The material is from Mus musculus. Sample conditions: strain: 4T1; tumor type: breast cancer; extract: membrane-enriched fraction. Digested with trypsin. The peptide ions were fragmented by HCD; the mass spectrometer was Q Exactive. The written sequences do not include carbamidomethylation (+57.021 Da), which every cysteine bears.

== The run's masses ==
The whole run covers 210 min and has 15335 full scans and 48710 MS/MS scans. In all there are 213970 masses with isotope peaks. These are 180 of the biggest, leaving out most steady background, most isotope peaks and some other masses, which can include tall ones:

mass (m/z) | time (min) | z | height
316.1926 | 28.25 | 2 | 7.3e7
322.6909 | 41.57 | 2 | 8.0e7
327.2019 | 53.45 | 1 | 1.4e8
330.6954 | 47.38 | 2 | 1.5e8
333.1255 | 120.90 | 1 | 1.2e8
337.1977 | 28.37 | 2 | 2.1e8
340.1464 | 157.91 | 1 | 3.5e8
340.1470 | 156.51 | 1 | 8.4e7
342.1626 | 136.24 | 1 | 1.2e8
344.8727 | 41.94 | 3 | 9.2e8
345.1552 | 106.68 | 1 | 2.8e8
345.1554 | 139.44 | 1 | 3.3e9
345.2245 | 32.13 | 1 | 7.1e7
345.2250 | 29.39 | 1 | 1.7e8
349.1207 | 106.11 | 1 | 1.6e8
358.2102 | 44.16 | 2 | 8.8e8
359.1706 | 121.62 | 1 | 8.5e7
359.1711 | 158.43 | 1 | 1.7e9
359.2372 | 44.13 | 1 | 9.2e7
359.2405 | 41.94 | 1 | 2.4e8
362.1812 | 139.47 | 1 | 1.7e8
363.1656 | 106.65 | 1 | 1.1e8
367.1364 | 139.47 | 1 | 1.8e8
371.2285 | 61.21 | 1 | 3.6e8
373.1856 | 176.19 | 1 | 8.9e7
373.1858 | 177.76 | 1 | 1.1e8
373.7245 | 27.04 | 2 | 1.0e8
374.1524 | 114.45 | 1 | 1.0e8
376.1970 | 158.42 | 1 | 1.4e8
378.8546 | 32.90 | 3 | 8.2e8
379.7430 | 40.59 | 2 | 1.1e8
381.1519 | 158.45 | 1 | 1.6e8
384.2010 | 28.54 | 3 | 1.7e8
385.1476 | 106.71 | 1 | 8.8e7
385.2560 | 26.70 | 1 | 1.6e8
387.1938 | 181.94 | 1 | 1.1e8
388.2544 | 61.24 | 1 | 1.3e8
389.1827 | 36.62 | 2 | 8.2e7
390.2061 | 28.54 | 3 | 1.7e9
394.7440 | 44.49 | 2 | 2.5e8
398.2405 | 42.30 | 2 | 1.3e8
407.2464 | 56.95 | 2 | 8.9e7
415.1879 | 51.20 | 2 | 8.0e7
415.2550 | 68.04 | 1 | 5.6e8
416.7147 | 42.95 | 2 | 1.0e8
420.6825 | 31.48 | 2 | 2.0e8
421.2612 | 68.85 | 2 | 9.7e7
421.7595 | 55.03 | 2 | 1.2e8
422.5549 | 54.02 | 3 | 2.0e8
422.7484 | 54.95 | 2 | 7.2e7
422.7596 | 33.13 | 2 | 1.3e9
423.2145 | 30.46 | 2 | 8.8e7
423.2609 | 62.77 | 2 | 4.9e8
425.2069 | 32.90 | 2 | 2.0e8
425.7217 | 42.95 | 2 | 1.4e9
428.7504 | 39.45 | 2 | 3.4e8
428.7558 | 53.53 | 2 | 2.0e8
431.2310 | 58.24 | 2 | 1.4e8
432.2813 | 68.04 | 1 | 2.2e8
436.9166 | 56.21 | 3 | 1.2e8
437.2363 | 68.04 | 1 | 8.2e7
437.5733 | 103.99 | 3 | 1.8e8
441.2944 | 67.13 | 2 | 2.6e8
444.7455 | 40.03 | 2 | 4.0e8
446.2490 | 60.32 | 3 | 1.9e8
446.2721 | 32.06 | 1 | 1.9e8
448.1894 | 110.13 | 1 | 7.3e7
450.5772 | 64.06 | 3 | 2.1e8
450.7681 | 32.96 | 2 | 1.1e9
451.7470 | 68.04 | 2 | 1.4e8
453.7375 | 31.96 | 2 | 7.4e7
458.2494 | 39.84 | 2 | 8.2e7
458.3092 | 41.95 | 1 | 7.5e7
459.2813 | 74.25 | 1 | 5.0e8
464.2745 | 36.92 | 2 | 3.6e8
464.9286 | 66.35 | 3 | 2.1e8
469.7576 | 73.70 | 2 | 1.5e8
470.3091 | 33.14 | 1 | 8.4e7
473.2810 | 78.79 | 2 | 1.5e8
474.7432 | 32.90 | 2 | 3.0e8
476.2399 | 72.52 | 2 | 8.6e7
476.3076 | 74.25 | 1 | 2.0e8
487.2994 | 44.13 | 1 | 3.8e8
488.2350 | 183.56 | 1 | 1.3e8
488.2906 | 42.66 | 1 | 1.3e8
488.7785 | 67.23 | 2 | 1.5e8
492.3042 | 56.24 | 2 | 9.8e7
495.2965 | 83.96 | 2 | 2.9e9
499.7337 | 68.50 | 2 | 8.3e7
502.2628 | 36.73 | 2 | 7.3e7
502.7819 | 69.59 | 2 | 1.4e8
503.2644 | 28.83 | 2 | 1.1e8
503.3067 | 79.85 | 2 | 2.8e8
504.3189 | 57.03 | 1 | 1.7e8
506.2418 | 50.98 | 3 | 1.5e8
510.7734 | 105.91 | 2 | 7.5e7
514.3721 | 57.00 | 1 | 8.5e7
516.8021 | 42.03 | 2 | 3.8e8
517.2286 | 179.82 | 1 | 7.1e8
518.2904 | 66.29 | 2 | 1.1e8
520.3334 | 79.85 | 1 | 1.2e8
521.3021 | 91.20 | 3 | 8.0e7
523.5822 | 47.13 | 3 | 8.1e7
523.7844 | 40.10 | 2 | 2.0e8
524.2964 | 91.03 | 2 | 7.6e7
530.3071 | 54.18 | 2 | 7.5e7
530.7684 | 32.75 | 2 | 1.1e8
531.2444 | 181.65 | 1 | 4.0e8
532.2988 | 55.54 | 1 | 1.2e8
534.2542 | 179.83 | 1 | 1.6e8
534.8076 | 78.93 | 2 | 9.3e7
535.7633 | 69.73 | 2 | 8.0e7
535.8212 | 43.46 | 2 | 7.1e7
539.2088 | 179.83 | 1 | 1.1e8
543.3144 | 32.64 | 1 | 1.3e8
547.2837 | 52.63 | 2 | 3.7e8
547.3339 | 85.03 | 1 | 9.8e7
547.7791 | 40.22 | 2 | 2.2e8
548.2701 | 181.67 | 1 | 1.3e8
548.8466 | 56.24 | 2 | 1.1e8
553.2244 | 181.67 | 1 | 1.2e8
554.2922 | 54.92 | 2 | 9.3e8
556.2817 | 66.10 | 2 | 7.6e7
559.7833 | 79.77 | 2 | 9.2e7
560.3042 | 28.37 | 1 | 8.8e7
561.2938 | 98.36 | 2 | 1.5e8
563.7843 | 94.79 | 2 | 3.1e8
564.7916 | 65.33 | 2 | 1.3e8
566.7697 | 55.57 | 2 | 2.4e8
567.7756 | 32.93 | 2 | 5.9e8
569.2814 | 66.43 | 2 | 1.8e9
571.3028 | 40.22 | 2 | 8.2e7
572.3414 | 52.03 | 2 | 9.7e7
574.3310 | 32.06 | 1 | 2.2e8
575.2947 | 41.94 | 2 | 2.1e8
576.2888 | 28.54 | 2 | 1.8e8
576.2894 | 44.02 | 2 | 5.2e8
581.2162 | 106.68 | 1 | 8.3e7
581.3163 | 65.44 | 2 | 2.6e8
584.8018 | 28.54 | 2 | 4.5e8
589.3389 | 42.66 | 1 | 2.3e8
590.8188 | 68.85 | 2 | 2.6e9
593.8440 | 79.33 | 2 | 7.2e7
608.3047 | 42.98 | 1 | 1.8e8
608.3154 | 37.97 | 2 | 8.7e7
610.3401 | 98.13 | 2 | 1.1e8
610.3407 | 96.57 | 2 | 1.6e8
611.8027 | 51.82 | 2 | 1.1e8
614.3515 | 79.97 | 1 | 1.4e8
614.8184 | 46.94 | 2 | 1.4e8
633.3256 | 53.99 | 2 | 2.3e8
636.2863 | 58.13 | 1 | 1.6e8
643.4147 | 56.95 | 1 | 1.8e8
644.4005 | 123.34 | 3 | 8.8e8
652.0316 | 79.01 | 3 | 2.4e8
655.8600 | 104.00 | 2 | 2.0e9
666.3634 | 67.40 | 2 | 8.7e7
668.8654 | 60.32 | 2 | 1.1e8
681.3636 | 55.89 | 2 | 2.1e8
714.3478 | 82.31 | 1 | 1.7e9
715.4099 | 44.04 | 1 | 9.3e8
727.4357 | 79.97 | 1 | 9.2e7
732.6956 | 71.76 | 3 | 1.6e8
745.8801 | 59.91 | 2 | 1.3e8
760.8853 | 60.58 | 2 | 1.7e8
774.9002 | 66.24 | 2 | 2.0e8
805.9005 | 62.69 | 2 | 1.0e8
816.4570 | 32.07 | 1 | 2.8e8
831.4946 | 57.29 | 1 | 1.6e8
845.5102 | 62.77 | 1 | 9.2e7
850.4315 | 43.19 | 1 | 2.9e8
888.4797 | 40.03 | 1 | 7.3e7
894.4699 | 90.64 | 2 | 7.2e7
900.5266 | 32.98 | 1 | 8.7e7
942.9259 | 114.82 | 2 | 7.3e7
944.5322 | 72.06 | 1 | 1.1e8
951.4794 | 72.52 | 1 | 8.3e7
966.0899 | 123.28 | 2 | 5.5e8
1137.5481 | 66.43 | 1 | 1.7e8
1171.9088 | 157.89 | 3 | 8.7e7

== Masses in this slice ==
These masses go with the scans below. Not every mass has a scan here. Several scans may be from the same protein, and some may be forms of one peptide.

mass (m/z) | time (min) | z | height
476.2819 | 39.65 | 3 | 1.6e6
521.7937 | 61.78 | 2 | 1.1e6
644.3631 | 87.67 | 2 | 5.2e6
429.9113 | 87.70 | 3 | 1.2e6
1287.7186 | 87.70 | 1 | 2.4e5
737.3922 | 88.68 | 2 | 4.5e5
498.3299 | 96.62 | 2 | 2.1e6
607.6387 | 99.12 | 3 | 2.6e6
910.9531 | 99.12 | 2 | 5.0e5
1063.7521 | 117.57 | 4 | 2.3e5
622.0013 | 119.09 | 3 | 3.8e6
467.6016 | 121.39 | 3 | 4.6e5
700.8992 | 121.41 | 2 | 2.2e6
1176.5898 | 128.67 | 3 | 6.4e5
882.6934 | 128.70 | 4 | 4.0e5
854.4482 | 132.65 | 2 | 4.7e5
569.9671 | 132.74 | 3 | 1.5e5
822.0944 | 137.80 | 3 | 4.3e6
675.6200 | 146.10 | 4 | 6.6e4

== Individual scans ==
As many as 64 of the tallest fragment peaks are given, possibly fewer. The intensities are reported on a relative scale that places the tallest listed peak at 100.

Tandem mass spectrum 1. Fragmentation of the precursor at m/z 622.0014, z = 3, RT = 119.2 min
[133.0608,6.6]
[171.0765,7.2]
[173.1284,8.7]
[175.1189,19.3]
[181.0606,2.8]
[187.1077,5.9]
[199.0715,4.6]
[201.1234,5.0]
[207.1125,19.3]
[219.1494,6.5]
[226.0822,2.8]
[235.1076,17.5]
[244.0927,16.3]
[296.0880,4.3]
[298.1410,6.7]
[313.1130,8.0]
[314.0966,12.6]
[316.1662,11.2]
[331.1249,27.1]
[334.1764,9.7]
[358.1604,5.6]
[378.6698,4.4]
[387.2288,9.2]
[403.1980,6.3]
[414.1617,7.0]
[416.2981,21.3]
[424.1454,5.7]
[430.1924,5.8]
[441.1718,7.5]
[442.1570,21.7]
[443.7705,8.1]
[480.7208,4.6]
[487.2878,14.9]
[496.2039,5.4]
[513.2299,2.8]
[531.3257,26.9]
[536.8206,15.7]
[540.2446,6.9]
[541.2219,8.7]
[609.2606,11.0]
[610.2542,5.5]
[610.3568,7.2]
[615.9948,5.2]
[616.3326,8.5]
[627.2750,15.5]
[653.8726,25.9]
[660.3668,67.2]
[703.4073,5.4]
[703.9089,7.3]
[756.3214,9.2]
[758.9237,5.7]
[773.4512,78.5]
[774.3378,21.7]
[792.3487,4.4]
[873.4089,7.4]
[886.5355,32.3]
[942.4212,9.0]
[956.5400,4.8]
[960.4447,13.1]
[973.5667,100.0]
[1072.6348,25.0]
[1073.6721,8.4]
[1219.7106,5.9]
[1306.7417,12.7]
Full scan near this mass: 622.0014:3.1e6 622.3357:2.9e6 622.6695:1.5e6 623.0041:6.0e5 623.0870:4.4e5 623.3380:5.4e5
Candidate: QSDQVSFVSLIEDLKR
Estimated confidence: 99%
Annotated peaks: [(175.1189, "y1"), (416.2981, "y3"), (531.3257, "y4"), (660.3668, "y5"), (773.4512, "y6"), (387.2288, "y6++"), (886.5355, "y7"), (443.7705, "y7++"), (973.5667, "y8"), (487.2878, "y8++"), (1072.6348, "y9"), (536.8206, "y9++"), (1219.7106, "y10"), (610.3568, "y10++"), (1306.7417, "y11"), (653.8726, "y11++"), (703.4073, "y12++"), (331.1249, "b3"), (792.3487, "b7"), (956.5400, "y8-NH3"), (758.9237, "y13-NH3++"), (199.0715, "b2-NH3"), (313.1130, "b3-H2O"), (314.0966, "b3-NH3"), (441.1718, "b4-H2O"), (442.1570, "b4-NH3"), (540.2446, "b5-H2O"), (541.2219, "b5-NH3"), (627.2750, "b6-H2O"), (774.3378, "b7-H2O"), (873.4089, "b8-H2O"), (960.4447, "b9-H2O"), (615.9948, "parent-H2O+++"), (173.1284, "internal SL-CO"), (187.1077, "internal VS"), (201.1234, "internal SL"), (207.1125, "internal SF-CO"), (235.1076, "internal SF"), (244.0927, "internal DQ"), (316.1662, "internal VSF-H2O"), (334.1764, "internal VSF"), (358.1604, "internal IED"), (430.1924, "internal SDQV"), (616.3326, "parent-H2O+++ isotope"), (703.9089, "y12++ isotope")]

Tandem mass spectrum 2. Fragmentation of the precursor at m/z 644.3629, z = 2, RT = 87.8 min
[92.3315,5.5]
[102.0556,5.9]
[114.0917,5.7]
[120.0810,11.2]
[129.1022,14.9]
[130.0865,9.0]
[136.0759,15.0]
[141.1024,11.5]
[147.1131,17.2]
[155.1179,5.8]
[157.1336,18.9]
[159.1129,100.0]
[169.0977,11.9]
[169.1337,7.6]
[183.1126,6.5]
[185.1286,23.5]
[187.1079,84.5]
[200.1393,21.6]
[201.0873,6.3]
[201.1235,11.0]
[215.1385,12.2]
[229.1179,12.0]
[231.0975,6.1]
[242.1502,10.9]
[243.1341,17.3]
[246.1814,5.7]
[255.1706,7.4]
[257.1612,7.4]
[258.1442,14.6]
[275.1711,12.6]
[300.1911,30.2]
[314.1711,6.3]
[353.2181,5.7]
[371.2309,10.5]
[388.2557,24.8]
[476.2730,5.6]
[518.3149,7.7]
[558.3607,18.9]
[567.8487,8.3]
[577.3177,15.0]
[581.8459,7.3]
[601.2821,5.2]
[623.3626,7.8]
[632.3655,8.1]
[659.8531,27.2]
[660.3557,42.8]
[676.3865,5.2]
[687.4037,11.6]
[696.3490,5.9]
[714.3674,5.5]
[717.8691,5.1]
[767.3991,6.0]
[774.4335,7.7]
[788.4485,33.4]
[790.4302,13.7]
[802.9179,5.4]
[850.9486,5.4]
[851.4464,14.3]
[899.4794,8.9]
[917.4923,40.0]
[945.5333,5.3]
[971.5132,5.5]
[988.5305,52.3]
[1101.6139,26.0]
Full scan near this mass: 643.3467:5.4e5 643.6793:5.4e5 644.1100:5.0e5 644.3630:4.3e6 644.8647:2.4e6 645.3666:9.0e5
Candidate: SVLAETEGILQK
Estimated confidence: 99%
Annotated peaks: [(147.1131, "y1"), (275.1711, "y2"), (388.2557, "y3"), (558.3607, "y5"), (687.4037, "y6"), (788.4485, "y7"), (917.4923, "y8"), (988.5305, "y9"), (1101.6139, "y10"), (187.1079, "b2"), (300.1911, "b3"), (371.2309, "b4"), (129.1022, "y1-H2O"), (130.0865, "y1-NH3"), (257.1612, "y2-H2O"), (258.1442, "y2-NH3"), (899.4794, "y8-H2O"), (971.5132, "y9-NH3"), (169.0977, "b2-H2O"), (353.2181, "b4-H2O"), (159.1129, "a2"), (157.1336, "internal LA-CO"), (185.1286, "internal LA"), (201.0873, "internal AE"), (231.0975, "internal ET"), (242.1502, "internal LQ"), (314.1711, "internal LAE"), (102.0556, "imm E")]

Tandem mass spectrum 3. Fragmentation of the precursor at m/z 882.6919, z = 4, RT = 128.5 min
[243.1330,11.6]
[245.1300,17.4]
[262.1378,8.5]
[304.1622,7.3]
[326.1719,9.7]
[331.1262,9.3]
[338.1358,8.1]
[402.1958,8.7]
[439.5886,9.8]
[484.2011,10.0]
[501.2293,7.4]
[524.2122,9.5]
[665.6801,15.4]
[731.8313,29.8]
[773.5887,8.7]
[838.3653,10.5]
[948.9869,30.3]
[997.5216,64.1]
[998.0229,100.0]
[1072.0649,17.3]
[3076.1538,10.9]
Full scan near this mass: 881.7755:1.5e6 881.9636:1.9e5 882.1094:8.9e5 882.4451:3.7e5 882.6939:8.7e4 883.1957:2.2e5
Candidate: SENVAVLVDEPLIHATTYIPLDNANSNLMMDK
Estimated confidence: 60%
Annotated peaks: [(262.1378, "y2"), (524.2122, "y4"), (838.3653, "y7"), (731.8313, "y13++"), (331.1262, "b3"), (501.2293, "b5"), (484.2011, "b5-NH3")]

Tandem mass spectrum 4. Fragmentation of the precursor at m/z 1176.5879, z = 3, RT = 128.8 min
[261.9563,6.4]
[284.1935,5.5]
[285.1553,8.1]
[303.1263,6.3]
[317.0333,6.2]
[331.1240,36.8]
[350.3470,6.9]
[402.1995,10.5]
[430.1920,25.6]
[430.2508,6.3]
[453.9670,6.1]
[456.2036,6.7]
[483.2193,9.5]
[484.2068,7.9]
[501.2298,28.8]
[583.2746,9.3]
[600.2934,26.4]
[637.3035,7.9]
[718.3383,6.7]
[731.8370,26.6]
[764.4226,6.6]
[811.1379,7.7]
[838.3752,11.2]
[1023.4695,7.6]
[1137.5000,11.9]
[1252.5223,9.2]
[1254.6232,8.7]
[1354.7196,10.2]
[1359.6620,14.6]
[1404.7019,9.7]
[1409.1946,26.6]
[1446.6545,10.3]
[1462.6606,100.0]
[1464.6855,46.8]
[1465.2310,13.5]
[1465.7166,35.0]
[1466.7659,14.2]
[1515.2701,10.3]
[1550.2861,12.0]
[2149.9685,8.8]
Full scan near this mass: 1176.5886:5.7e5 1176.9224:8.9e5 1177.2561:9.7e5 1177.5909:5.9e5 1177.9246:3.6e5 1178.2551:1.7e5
Candidate: SENVAVLVDEPLIHATTYIPLDNANSNLMMDK
Estimated confidence: 90%
Annotated peaks: [(637.3035, "y5"), (838.3752, "y7"), (1137.5000, "y10"), (1252.5223, "y11"), (1462.6606, "y13"), (731.8370, "y13++"), (331.1240, "b3"), (430.1920, "b4"), (501.2298, "b5"), (600.2934, "b6"), (483.2193, "b5-H2O"), (484.2068, "b5-NH3"), (583.2746, "b6-NH3"), (303.1263, "a3"), (402.1995, "a4"), (284.1935, "internal AVL"), (285.1553, "internal NVA")]

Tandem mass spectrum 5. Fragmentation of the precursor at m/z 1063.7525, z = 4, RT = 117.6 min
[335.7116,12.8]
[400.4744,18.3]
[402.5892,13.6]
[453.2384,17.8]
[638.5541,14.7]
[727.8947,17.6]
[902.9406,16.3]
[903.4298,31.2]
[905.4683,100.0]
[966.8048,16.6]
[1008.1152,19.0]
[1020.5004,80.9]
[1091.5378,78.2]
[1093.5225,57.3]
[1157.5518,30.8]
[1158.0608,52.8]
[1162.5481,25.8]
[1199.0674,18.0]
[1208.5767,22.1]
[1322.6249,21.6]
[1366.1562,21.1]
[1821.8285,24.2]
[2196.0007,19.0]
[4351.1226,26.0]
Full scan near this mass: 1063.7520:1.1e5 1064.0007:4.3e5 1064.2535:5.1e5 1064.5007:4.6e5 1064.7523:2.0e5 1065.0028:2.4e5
Candidate: GGELPLRPDFFGPSQEHSAYQTIDSSSDAAADPFASLENK
Estimated confidence: 60%
Annotated peaks: [(905.4683, "y8"), (453.2384, "y8++"), (1020.5004, "y9"), (1091.5378, "y10"), (1093.5225, "b20++"), (1157.5518, "b21++"), (1199.0674, "b22-H2O++"), (1158.0608, "b21++ isotope")]

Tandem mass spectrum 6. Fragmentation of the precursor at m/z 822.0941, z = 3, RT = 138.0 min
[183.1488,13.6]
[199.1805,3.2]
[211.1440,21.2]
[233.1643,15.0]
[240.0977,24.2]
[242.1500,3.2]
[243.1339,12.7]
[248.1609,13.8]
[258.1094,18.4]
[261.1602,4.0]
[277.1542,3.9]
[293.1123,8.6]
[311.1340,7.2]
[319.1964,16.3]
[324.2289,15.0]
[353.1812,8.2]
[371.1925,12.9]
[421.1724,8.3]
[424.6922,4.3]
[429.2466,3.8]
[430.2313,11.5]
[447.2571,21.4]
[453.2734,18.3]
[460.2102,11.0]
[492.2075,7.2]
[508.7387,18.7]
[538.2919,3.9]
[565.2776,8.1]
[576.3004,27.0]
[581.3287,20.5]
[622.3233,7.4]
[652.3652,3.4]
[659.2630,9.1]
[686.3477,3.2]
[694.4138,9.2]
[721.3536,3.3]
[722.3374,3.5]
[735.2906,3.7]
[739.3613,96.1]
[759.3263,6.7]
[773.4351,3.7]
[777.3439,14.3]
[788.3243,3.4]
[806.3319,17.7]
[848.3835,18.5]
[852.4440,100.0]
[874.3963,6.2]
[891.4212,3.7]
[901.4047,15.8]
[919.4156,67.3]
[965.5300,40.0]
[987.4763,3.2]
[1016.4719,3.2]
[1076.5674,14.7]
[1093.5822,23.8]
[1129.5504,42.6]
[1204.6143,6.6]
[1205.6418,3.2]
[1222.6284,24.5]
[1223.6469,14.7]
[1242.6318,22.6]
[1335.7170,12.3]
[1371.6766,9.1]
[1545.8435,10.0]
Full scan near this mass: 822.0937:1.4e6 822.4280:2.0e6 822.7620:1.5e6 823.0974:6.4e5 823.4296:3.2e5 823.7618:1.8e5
Candidate: IFGESDQAAPLIEQLIYEQATK
Estimated confidence: 75%
Annotated peaks: [(248.1609, "y2"), (319.1964, "y3"), (447.2571, "y4"), (576.3004, "y5"), (739.3613, "y6"), (852.4440, "y7"), (965.5300, "y8"), (1093.5822, "y9"), (1222.6284, "y10"), (1335.7170, "y11"), (1545.8435, "y13"), (773.4351, "y13++"), (261.1602, "b2"), (777.3439, "b7"), (848.3835, "b8"), (919.4156, "b9"), (1016.4719, "b10"), (1129.5504, "b11"), (1242.6318, "b12"), (1371.6766, "b13"), (429.2466, "y4-H2O"), (430.2313, "y4-NH3"), (721.3536, "y6-H2O"), (722.3374, "y6-NH3"), (1076.5674, "y9-NH3"), (538.2919, "y9-H2O++"), (1204.6143, "y10-H2O"), (759.3263, "b7-H2O"), (901.4047, "b9-H2O"), (233.1643, "a2"), (891.4212, "a9"), (183.1488, "internal PL-CO"), (211.1440, "internal PL"), (240.0977, "internal EQ-H2O"), (242.1500, "internal QL"), (243.1339, "internal IE"), (258.1094, "internal EQ"), (277.1542, "internal IY"), (293.1123, "internal YE"), (324.2289, "internal PLI"), (353.1812, "internal IEQ-H2O"), (371.1925, "internal IEQ"), (421.1724, "internal YEQ"), (453.2734, "internal PLIE"), (492.2075, "internal YEQA"), (581.3287, "internal PLIEQ"), (694.4138, "internal PLIEQL")]

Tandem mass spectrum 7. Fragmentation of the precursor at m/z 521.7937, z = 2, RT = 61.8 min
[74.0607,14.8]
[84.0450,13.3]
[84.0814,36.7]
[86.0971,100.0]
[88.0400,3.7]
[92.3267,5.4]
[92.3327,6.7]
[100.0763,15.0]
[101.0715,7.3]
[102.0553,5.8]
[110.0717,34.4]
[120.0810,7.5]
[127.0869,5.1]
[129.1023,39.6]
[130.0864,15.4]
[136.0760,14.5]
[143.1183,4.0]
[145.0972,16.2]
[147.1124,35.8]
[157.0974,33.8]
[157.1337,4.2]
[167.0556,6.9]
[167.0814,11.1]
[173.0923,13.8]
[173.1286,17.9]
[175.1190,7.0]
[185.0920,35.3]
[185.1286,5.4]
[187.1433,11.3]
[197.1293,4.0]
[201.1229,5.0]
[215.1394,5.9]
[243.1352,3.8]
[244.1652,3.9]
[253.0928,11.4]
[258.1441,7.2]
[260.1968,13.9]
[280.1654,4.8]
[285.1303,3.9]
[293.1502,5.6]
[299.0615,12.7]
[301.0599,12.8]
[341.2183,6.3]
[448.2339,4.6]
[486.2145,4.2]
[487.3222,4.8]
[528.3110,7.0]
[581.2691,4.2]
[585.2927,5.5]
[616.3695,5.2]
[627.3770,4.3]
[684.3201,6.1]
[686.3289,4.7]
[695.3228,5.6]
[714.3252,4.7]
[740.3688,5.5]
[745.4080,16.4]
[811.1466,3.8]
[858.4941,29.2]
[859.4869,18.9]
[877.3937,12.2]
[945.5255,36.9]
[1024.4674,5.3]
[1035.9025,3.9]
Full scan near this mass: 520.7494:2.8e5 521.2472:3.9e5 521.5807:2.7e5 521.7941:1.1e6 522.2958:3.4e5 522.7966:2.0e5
Candidate: PSLEEQVIK
Estimated confidence: 99%
Annotated peaks: [(147.1124, "y1"), (260.1968, "y2"), (487.3222, "y4"), (244.1652, "y4++"), (616.3695, "y5"), (745.4080, "y6"), (858.4941, "y7"), (945.5255, "y8"), (185.0920, "b2"), (684.3201, "b6"), (129.1023, "y1-H2O"), (130.0864, "y1-NH3"), (167.0814, "b2-H2O"), (280.1654, "b3-H2O"), (157.0974, "a2"), (173.1286, "internal SL-CO"), (201.1229, "internal SL"), (215.1394, "internal LE-CO"), (243.1352, "internal LE"), (341.2183, "internal QVI"), (84.0450, "imm E-H2O"), (84.0814, "imm K-NH3"), (86.0971, "imm L/I"), (101.0715, "imm Q"), (102.0553, "imm E")]

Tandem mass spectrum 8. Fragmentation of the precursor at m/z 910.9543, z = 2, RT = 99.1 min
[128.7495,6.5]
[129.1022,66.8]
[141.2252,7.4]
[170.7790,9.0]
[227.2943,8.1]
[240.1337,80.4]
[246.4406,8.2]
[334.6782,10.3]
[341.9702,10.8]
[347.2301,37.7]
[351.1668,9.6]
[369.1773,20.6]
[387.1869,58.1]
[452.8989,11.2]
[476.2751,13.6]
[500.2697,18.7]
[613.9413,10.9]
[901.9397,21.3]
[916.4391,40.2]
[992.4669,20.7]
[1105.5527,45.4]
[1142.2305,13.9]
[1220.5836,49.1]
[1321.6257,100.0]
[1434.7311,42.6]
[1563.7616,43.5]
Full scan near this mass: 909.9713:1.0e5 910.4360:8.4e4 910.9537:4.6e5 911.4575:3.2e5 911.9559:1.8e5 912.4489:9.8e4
Candidate: EKEITDLCNELESLK
Estimated confidence: 99%
Annotated peaks: [(347.2301, "y3"), (476.2751, "y4"), (992.4669, "y8"), (1105.5527, "y9"), (1220.5836, "y10"), (1321.6257, "y11"), (1434.7311, "y12"), (1563.7616, "y13"), (387.1869, "b3"), (500.2697, "b4"), (129.1022, "y1-H2O"), (240.1337, "b2-H2O"), (369.1773, "b3-H2O"), (901.9397, "parent-H2O++")]

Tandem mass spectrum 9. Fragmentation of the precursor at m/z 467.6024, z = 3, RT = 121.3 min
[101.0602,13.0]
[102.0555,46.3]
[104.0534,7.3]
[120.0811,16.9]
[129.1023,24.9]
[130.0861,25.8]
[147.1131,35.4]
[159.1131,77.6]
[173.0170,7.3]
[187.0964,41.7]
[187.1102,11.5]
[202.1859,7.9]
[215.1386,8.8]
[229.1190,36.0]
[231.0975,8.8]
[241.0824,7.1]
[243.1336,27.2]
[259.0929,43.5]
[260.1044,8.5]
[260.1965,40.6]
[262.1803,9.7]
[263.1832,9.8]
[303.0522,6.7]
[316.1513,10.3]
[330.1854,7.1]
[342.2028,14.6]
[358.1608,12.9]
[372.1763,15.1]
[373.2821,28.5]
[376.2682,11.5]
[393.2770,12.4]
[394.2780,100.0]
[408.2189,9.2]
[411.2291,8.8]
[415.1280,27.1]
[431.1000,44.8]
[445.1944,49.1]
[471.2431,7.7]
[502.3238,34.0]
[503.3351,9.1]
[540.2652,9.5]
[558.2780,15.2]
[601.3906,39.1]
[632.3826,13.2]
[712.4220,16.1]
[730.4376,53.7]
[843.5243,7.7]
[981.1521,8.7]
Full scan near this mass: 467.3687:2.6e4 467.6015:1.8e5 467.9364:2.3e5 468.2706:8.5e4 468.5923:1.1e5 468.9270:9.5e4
Candidate: SVEELLEVELLK
Estimated confidence: 99%
Annotated peaks: [(147.1131, "y1"), (260.1965, "y2"), (373.2821, "y3"), (502.3238, "y4"), (601.3906, "y5"), (730.4376, "y6"), (843.5243, "y7"), (187.1102, "b2"), (316.1513, "b3"), (445.1944, "b4"), (558.2780, "b5"), (129.1023, "y1-H2O"), (130.0861, "y1-NH3"), (712.4220, "y6-H2O"), (540.2652, "b5-H2O"), (159.1131, "a2"), (215.1386, "internal EL-CO"), (229.1190, "internal VE"), (231.0975, "internal EE-CO"), (241.0824, "internal EE-H2O"), (243.1336, "internal EL"), (259.0929, "internal EE"), (342.2028, "internal LEV"), (358.1608, "internal VEE"), (372.1763, "internal EEL"), (471.2431, "internal VEEL"), (102.0555, "imm E")]

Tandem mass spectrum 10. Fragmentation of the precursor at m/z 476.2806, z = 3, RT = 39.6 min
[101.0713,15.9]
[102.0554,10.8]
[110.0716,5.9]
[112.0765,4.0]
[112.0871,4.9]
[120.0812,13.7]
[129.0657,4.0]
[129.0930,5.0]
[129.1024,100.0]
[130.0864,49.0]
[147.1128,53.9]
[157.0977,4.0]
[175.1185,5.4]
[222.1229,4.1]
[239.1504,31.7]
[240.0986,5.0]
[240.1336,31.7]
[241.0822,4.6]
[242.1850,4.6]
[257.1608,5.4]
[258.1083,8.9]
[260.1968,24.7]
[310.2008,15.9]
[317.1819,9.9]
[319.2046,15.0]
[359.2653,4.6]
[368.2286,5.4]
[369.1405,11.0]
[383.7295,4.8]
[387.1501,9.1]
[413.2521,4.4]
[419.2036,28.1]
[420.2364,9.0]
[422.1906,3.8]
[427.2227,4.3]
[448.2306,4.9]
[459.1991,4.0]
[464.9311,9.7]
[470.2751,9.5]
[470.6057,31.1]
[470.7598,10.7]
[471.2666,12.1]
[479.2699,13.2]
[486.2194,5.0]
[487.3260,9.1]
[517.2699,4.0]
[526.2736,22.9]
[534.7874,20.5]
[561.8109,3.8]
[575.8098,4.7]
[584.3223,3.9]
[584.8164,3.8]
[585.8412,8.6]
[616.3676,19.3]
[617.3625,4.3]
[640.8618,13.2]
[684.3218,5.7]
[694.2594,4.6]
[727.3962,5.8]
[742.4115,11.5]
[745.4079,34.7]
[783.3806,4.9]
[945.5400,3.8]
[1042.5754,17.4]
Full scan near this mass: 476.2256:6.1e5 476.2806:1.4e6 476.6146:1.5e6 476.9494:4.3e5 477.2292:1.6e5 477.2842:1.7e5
Against scan 7, this peptide measures about 384.25 Da heavier. The peaks in common include scan 7's y1, y2, y4, y5 and y6.
Candidate: KQKPSLEEQVIK
Estimated confidence: 99%
Annotated peaks: [(147.1128, "y1"), (260.1968, "y2"), (359.2653, "y3"), (487.3260, "y4"), (616.3676, "y5"), (745.4079, "y6"), (1042.5754, "y9"), (585.8412, "y10++"), (257.1608, "b2"), (470.7598, "b8++"), (534.7874, "b9++"), (584.3223, "b10++"), (640.8618, "b11++"), (129.1024, "y1-H2O"), (130.0864, "y1-NH3"), (242.1850, "y2-H2O"), (727.3962, "y6-H2O"), (239.1504, "b2-H2O"), (240.1336, "b2-NH3"), (120.0812, "b2-H2O++"), (368.2286, "b3-NH3"), (526.2736, "b9-NH3++"), (575.8098, "b10-NH3++"), (470.2751, "parent-H2O+++"), (470.6057, "parent-NH3+++"), (240.0986, "internal EQ-H2O"), (258.1083, "internal EQ"), (369.1405, "internal EEQ-H2O"), (387.1501, "internal EEQ"), (486.2194, "internal EEQV"), (684.3218, "internal PSLEEQ"), (101.0713, "imm Q"), (102.0554, "imm E")]

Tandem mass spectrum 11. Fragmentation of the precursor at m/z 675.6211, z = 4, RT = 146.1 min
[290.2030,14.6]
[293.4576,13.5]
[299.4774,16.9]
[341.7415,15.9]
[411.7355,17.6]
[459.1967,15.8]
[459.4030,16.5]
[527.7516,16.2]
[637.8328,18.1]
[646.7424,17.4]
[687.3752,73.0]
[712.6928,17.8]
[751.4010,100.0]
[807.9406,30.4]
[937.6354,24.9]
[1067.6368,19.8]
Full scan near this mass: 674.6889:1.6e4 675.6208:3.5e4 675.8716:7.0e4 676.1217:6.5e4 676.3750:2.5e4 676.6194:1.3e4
Candidate: TVEELLETGLIQVATREEELSAIR
Estimated confidence: 60%
Annotated peaks: [(637.8328, "y11++"), (687.3752, "y12++"), (751.4010, "y13++"), (807.9406, "y14++")]

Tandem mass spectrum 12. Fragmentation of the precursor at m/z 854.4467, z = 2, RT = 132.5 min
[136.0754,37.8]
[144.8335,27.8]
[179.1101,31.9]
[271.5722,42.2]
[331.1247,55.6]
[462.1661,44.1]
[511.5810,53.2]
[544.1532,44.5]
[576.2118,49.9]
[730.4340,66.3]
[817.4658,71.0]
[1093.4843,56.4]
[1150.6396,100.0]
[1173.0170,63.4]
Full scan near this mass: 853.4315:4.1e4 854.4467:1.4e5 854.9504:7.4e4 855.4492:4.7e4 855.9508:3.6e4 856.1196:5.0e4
Relative to scan 1, this peptide measures about 156.10 Da lighter. The peaks in common include scan 1's b3. Shifted by that mass: that scan's y7 to 730.4340 (y6 here), y8 to 817.4658 (y7 here), y11 to 1150.6396 (y10 here).
Candidate: QSDQVSFVSLIEDLK
Estimated confidence: 90%
Annotated peaks: [(730.4340, "y6"), (817.4658, "y7"), (1150.6396, "y10"), (331.1247, "b3")]

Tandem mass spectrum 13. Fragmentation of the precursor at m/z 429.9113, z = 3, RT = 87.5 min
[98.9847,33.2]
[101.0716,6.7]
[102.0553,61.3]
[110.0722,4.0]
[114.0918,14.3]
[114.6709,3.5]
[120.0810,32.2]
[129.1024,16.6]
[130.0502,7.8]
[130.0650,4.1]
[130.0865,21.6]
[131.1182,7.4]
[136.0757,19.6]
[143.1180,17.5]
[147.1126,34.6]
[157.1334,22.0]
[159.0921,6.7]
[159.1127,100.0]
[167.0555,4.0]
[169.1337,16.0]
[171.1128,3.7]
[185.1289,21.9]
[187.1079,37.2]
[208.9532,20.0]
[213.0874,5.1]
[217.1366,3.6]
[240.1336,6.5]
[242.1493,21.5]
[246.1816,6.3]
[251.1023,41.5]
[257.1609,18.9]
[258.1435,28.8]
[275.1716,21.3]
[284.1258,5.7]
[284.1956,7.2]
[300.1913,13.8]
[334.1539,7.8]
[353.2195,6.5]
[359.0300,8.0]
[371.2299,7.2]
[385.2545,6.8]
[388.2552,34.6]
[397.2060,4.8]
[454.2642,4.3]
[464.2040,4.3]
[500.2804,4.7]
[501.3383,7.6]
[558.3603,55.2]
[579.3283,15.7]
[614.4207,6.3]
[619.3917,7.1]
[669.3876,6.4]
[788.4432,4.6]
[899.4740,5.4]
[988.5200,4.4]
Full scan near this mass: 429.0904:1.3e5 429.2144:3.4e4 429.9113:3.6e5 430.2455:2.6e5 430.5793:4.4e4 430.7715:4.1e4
The same neutral mass as scan 2, in a different charge state and at about the same time. Shared peaks include scan 2's b3, b4, y1, y2, y3, y5, y7 and y9.
Candidate: SVLAETEGILQK
Estimated confidence: 99%
Annotated peaks: [(147.1126, "y1"), (275.1716, "y2"), (388.2552, "y3"), (501.3383, "y4"), (558.3603, "y5"), (788.4432, "y7"), (988.5200, "y9"), (187.1079, "b2"), (300.1913, "b3"), (371.2299, "b4"), (129.1024, "y1-H2O"), (130.0865, "y1-NH3"), (257.1609, "y2-H2O"), (258.1435, "y2-NH3"), (669.3876, "y6-H2O"), (899.4740, "y8-H2O"), (353.2195, "b4-H2O"), (159.1127, "a2"), (143.1180, "internal GI-CO"), (157.1334, "internal LA-CO"), (171.1128, "internal GI"), (185.1289, "internal LA"), (242.1493, "internal LQ"), (284.1956, "internal VLA"), (101.0716, "imm Q"), (102.0553, "imm E")]

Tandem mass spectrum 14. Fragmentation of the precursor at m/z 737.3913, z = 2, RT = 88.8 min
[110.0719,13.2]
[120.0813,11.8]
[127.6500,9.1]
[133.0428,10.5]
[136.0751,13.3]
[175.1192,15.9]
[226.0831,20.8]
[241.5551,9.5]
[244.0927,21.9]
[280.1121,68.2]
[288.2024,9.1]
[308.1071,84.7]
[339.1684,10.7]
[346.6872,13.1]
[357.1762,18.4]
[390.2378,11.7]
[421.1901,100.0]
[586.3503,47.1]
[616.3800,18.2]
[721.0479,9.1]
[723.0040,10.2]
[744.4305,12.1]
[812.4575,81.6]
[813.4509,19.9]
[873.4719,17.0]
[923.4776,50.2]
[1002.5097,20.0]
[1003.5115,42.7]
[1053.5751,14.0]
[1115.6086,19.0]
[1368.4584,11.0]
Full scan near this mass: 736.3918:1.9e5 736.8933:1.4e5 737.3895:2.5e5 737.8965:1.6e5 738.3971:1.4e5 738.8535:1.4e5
Candidate: CFLIQPEPVVGSK
Estimated confidence: 80%
Annotated peaks: [(390.2378, "y4"), (586.3503, "y6"), (812.4575, "y8"), (1053.5751, "y10"), (308.1071, "b2"), (421.1901, "b3"), (923.4776, "y9-NH3"), (133.0428, "a1"), (280.1121, "a2"), (120.0813, "imm F")]

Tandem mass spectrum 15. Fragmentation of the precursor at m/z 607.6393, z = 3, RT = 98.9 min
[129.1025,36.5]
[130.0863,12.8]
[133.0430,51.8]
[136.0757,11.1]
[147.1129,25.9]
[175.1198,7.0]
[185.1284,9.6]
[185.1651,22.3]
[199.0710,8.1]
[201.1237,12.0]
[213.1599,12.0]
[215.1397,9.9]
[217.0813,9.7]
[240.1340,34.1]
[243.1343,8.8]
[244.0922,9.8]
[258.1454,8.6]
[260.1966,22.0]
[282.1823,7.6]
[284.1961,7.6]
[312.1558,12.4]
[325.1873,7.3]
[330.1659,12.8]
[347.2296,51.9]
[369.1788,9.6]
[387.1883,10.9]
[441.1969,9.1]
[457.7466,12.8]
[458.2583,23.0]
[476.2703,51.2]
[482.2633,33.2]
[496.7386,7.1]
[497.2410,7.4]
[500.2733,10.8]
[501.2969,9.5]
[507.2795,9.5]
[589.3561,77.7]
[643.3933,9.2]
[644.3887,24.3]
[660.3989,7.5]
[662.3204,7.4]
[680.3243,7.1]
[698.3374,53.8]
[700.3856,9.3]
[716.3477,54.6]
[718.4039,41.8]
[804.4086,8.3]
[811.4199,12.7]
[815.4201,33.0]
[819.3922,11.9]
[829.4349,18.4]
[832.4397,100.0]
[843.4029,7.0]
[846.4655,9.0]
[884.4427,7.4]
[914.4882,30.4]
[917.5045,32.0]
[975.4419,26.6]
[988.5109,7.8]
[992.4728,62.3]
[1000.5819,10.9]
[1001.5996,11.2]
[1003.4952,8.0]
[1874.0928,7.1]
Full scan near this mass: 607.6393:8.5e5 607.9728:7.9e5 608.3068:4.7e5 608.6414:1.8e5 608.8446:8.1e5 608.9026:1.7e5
The same neutral mass as scan 8, in a different charge state and at about the same time. The peaks in common include scan 8's b3, b4, y3, y4 and y8.
Candidate: EKEITDLCNELESLK
Estimated confidence: 99%
Annotated peaks: [(147.1129, "y1"), (260.1966, "y2"), (347.2296, "y3"), (476.2703, "y4"), (589.3561, "y5"), (718.4039, "y6"), (832.4397, "y7"), (992.4728, "y8"), (496.7386, "y8++"), (258.1454, "b2"), (387.1883, "b3"), (500.2733, "b4"), (716.3477, "b6"), (829.4349, "b7"), (129.1025, "y1-H2O"), (130.0863, "y1-NH3"), (458.2583, "y4-H2O"), (700.3856, "y6-H2O"), (815.4201, "y7-NH3"), (975.4419, "y8-NH3"), (240.1340, "b2-H2O"), (369.1788, "b3-H2O"), (482.2633, "b4-H2O"), (698.3374, "b6-H2O"), (811.4199, "b7-H2O"), (199.0710, "internal TD-H2O"), (201.1237, "internal SL"), (215.1397, "internal IT"), (217.0813, "internal TD"), (243.1343, "internal EI"), (244.0922, "internal NE"), (312.1558, "internal ITD-H2O"), (330.1659, "internal ITD"), (133.0430, "imm C(cam)"), (497.2410, "y8++ isotope")]

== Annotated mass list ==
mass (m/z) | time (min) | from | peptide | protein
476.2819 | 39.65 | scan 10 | KQKPSLEEQVIK | Ktn1
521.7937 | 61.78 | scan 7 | PSLEEQVIK | Ktn1
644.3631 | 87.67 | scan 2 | SVLAETEGILQK | Ktn1
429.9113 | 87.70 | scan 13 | SVLAETEGILQK | Ktn1
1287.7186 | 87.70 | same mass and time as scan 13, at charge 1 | SVLAETEGILQK | Ktn1
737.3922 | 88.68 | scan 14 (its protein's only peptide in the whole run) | CFLIQPEPVVGSK (uncertain) | Bombesin receptor-activated protein C6orf89 homolog (Q99KU6), if the peptide is right (rests on one peptide)
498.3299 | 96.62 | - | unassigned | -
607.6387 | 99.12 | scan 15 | EKEITDLCNELESLK | Ktn1
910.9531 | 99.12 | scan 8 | EKEITDLCNELESLK | Ktn1
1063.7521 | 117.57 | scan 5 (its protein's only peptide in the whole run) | GGELPLRPDFFGPSQEHSAYQTIDSSSDAAADPFASLENK (uncertain) | Agtrap, if the peptide is right (rests on one peptide)
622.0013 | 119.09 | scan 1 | QSDQVSFVSLIEDLKR | Ktn1
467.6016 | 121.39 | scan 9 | SVEELLEVELLK | Ktn1
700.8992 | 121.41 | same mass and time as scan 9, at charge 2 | SVEELLEVELLK | Ktn1
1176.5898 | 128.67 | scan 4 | SENVAVLVDEPLIHATTYIPLDNANSNLMMDK | a variant or close relative of Ktn1
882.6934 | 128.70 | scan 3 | SENVAVLVDEPLIHATTYIPLDNANSNLMMDK (uncertain) | a variant or close relative of Ktn1, if the peptide is right
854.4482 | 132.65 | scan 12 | QSDQVSFVSLIEDLK | Ktn1
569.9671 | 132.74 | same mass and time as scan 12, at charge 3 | QSDQVSFVSLIEDLK | Ktn1
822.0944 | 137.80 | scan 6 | IFGESDQAAPLIEQLIYEQATK (uncertain) | -
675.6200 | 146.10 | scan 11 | TVEELLETGLIQVATREEELSAIR (uncertain) | Ktn1, if the peptide is right

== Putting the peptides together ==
- Scans 1, 2, 4, 7, 8, 9, 10, 12, 13 and 15: 8 peptides of Kinectin (Ktn1, Q61595) or of its close relatives. Scans 3 and 11 may belong here too.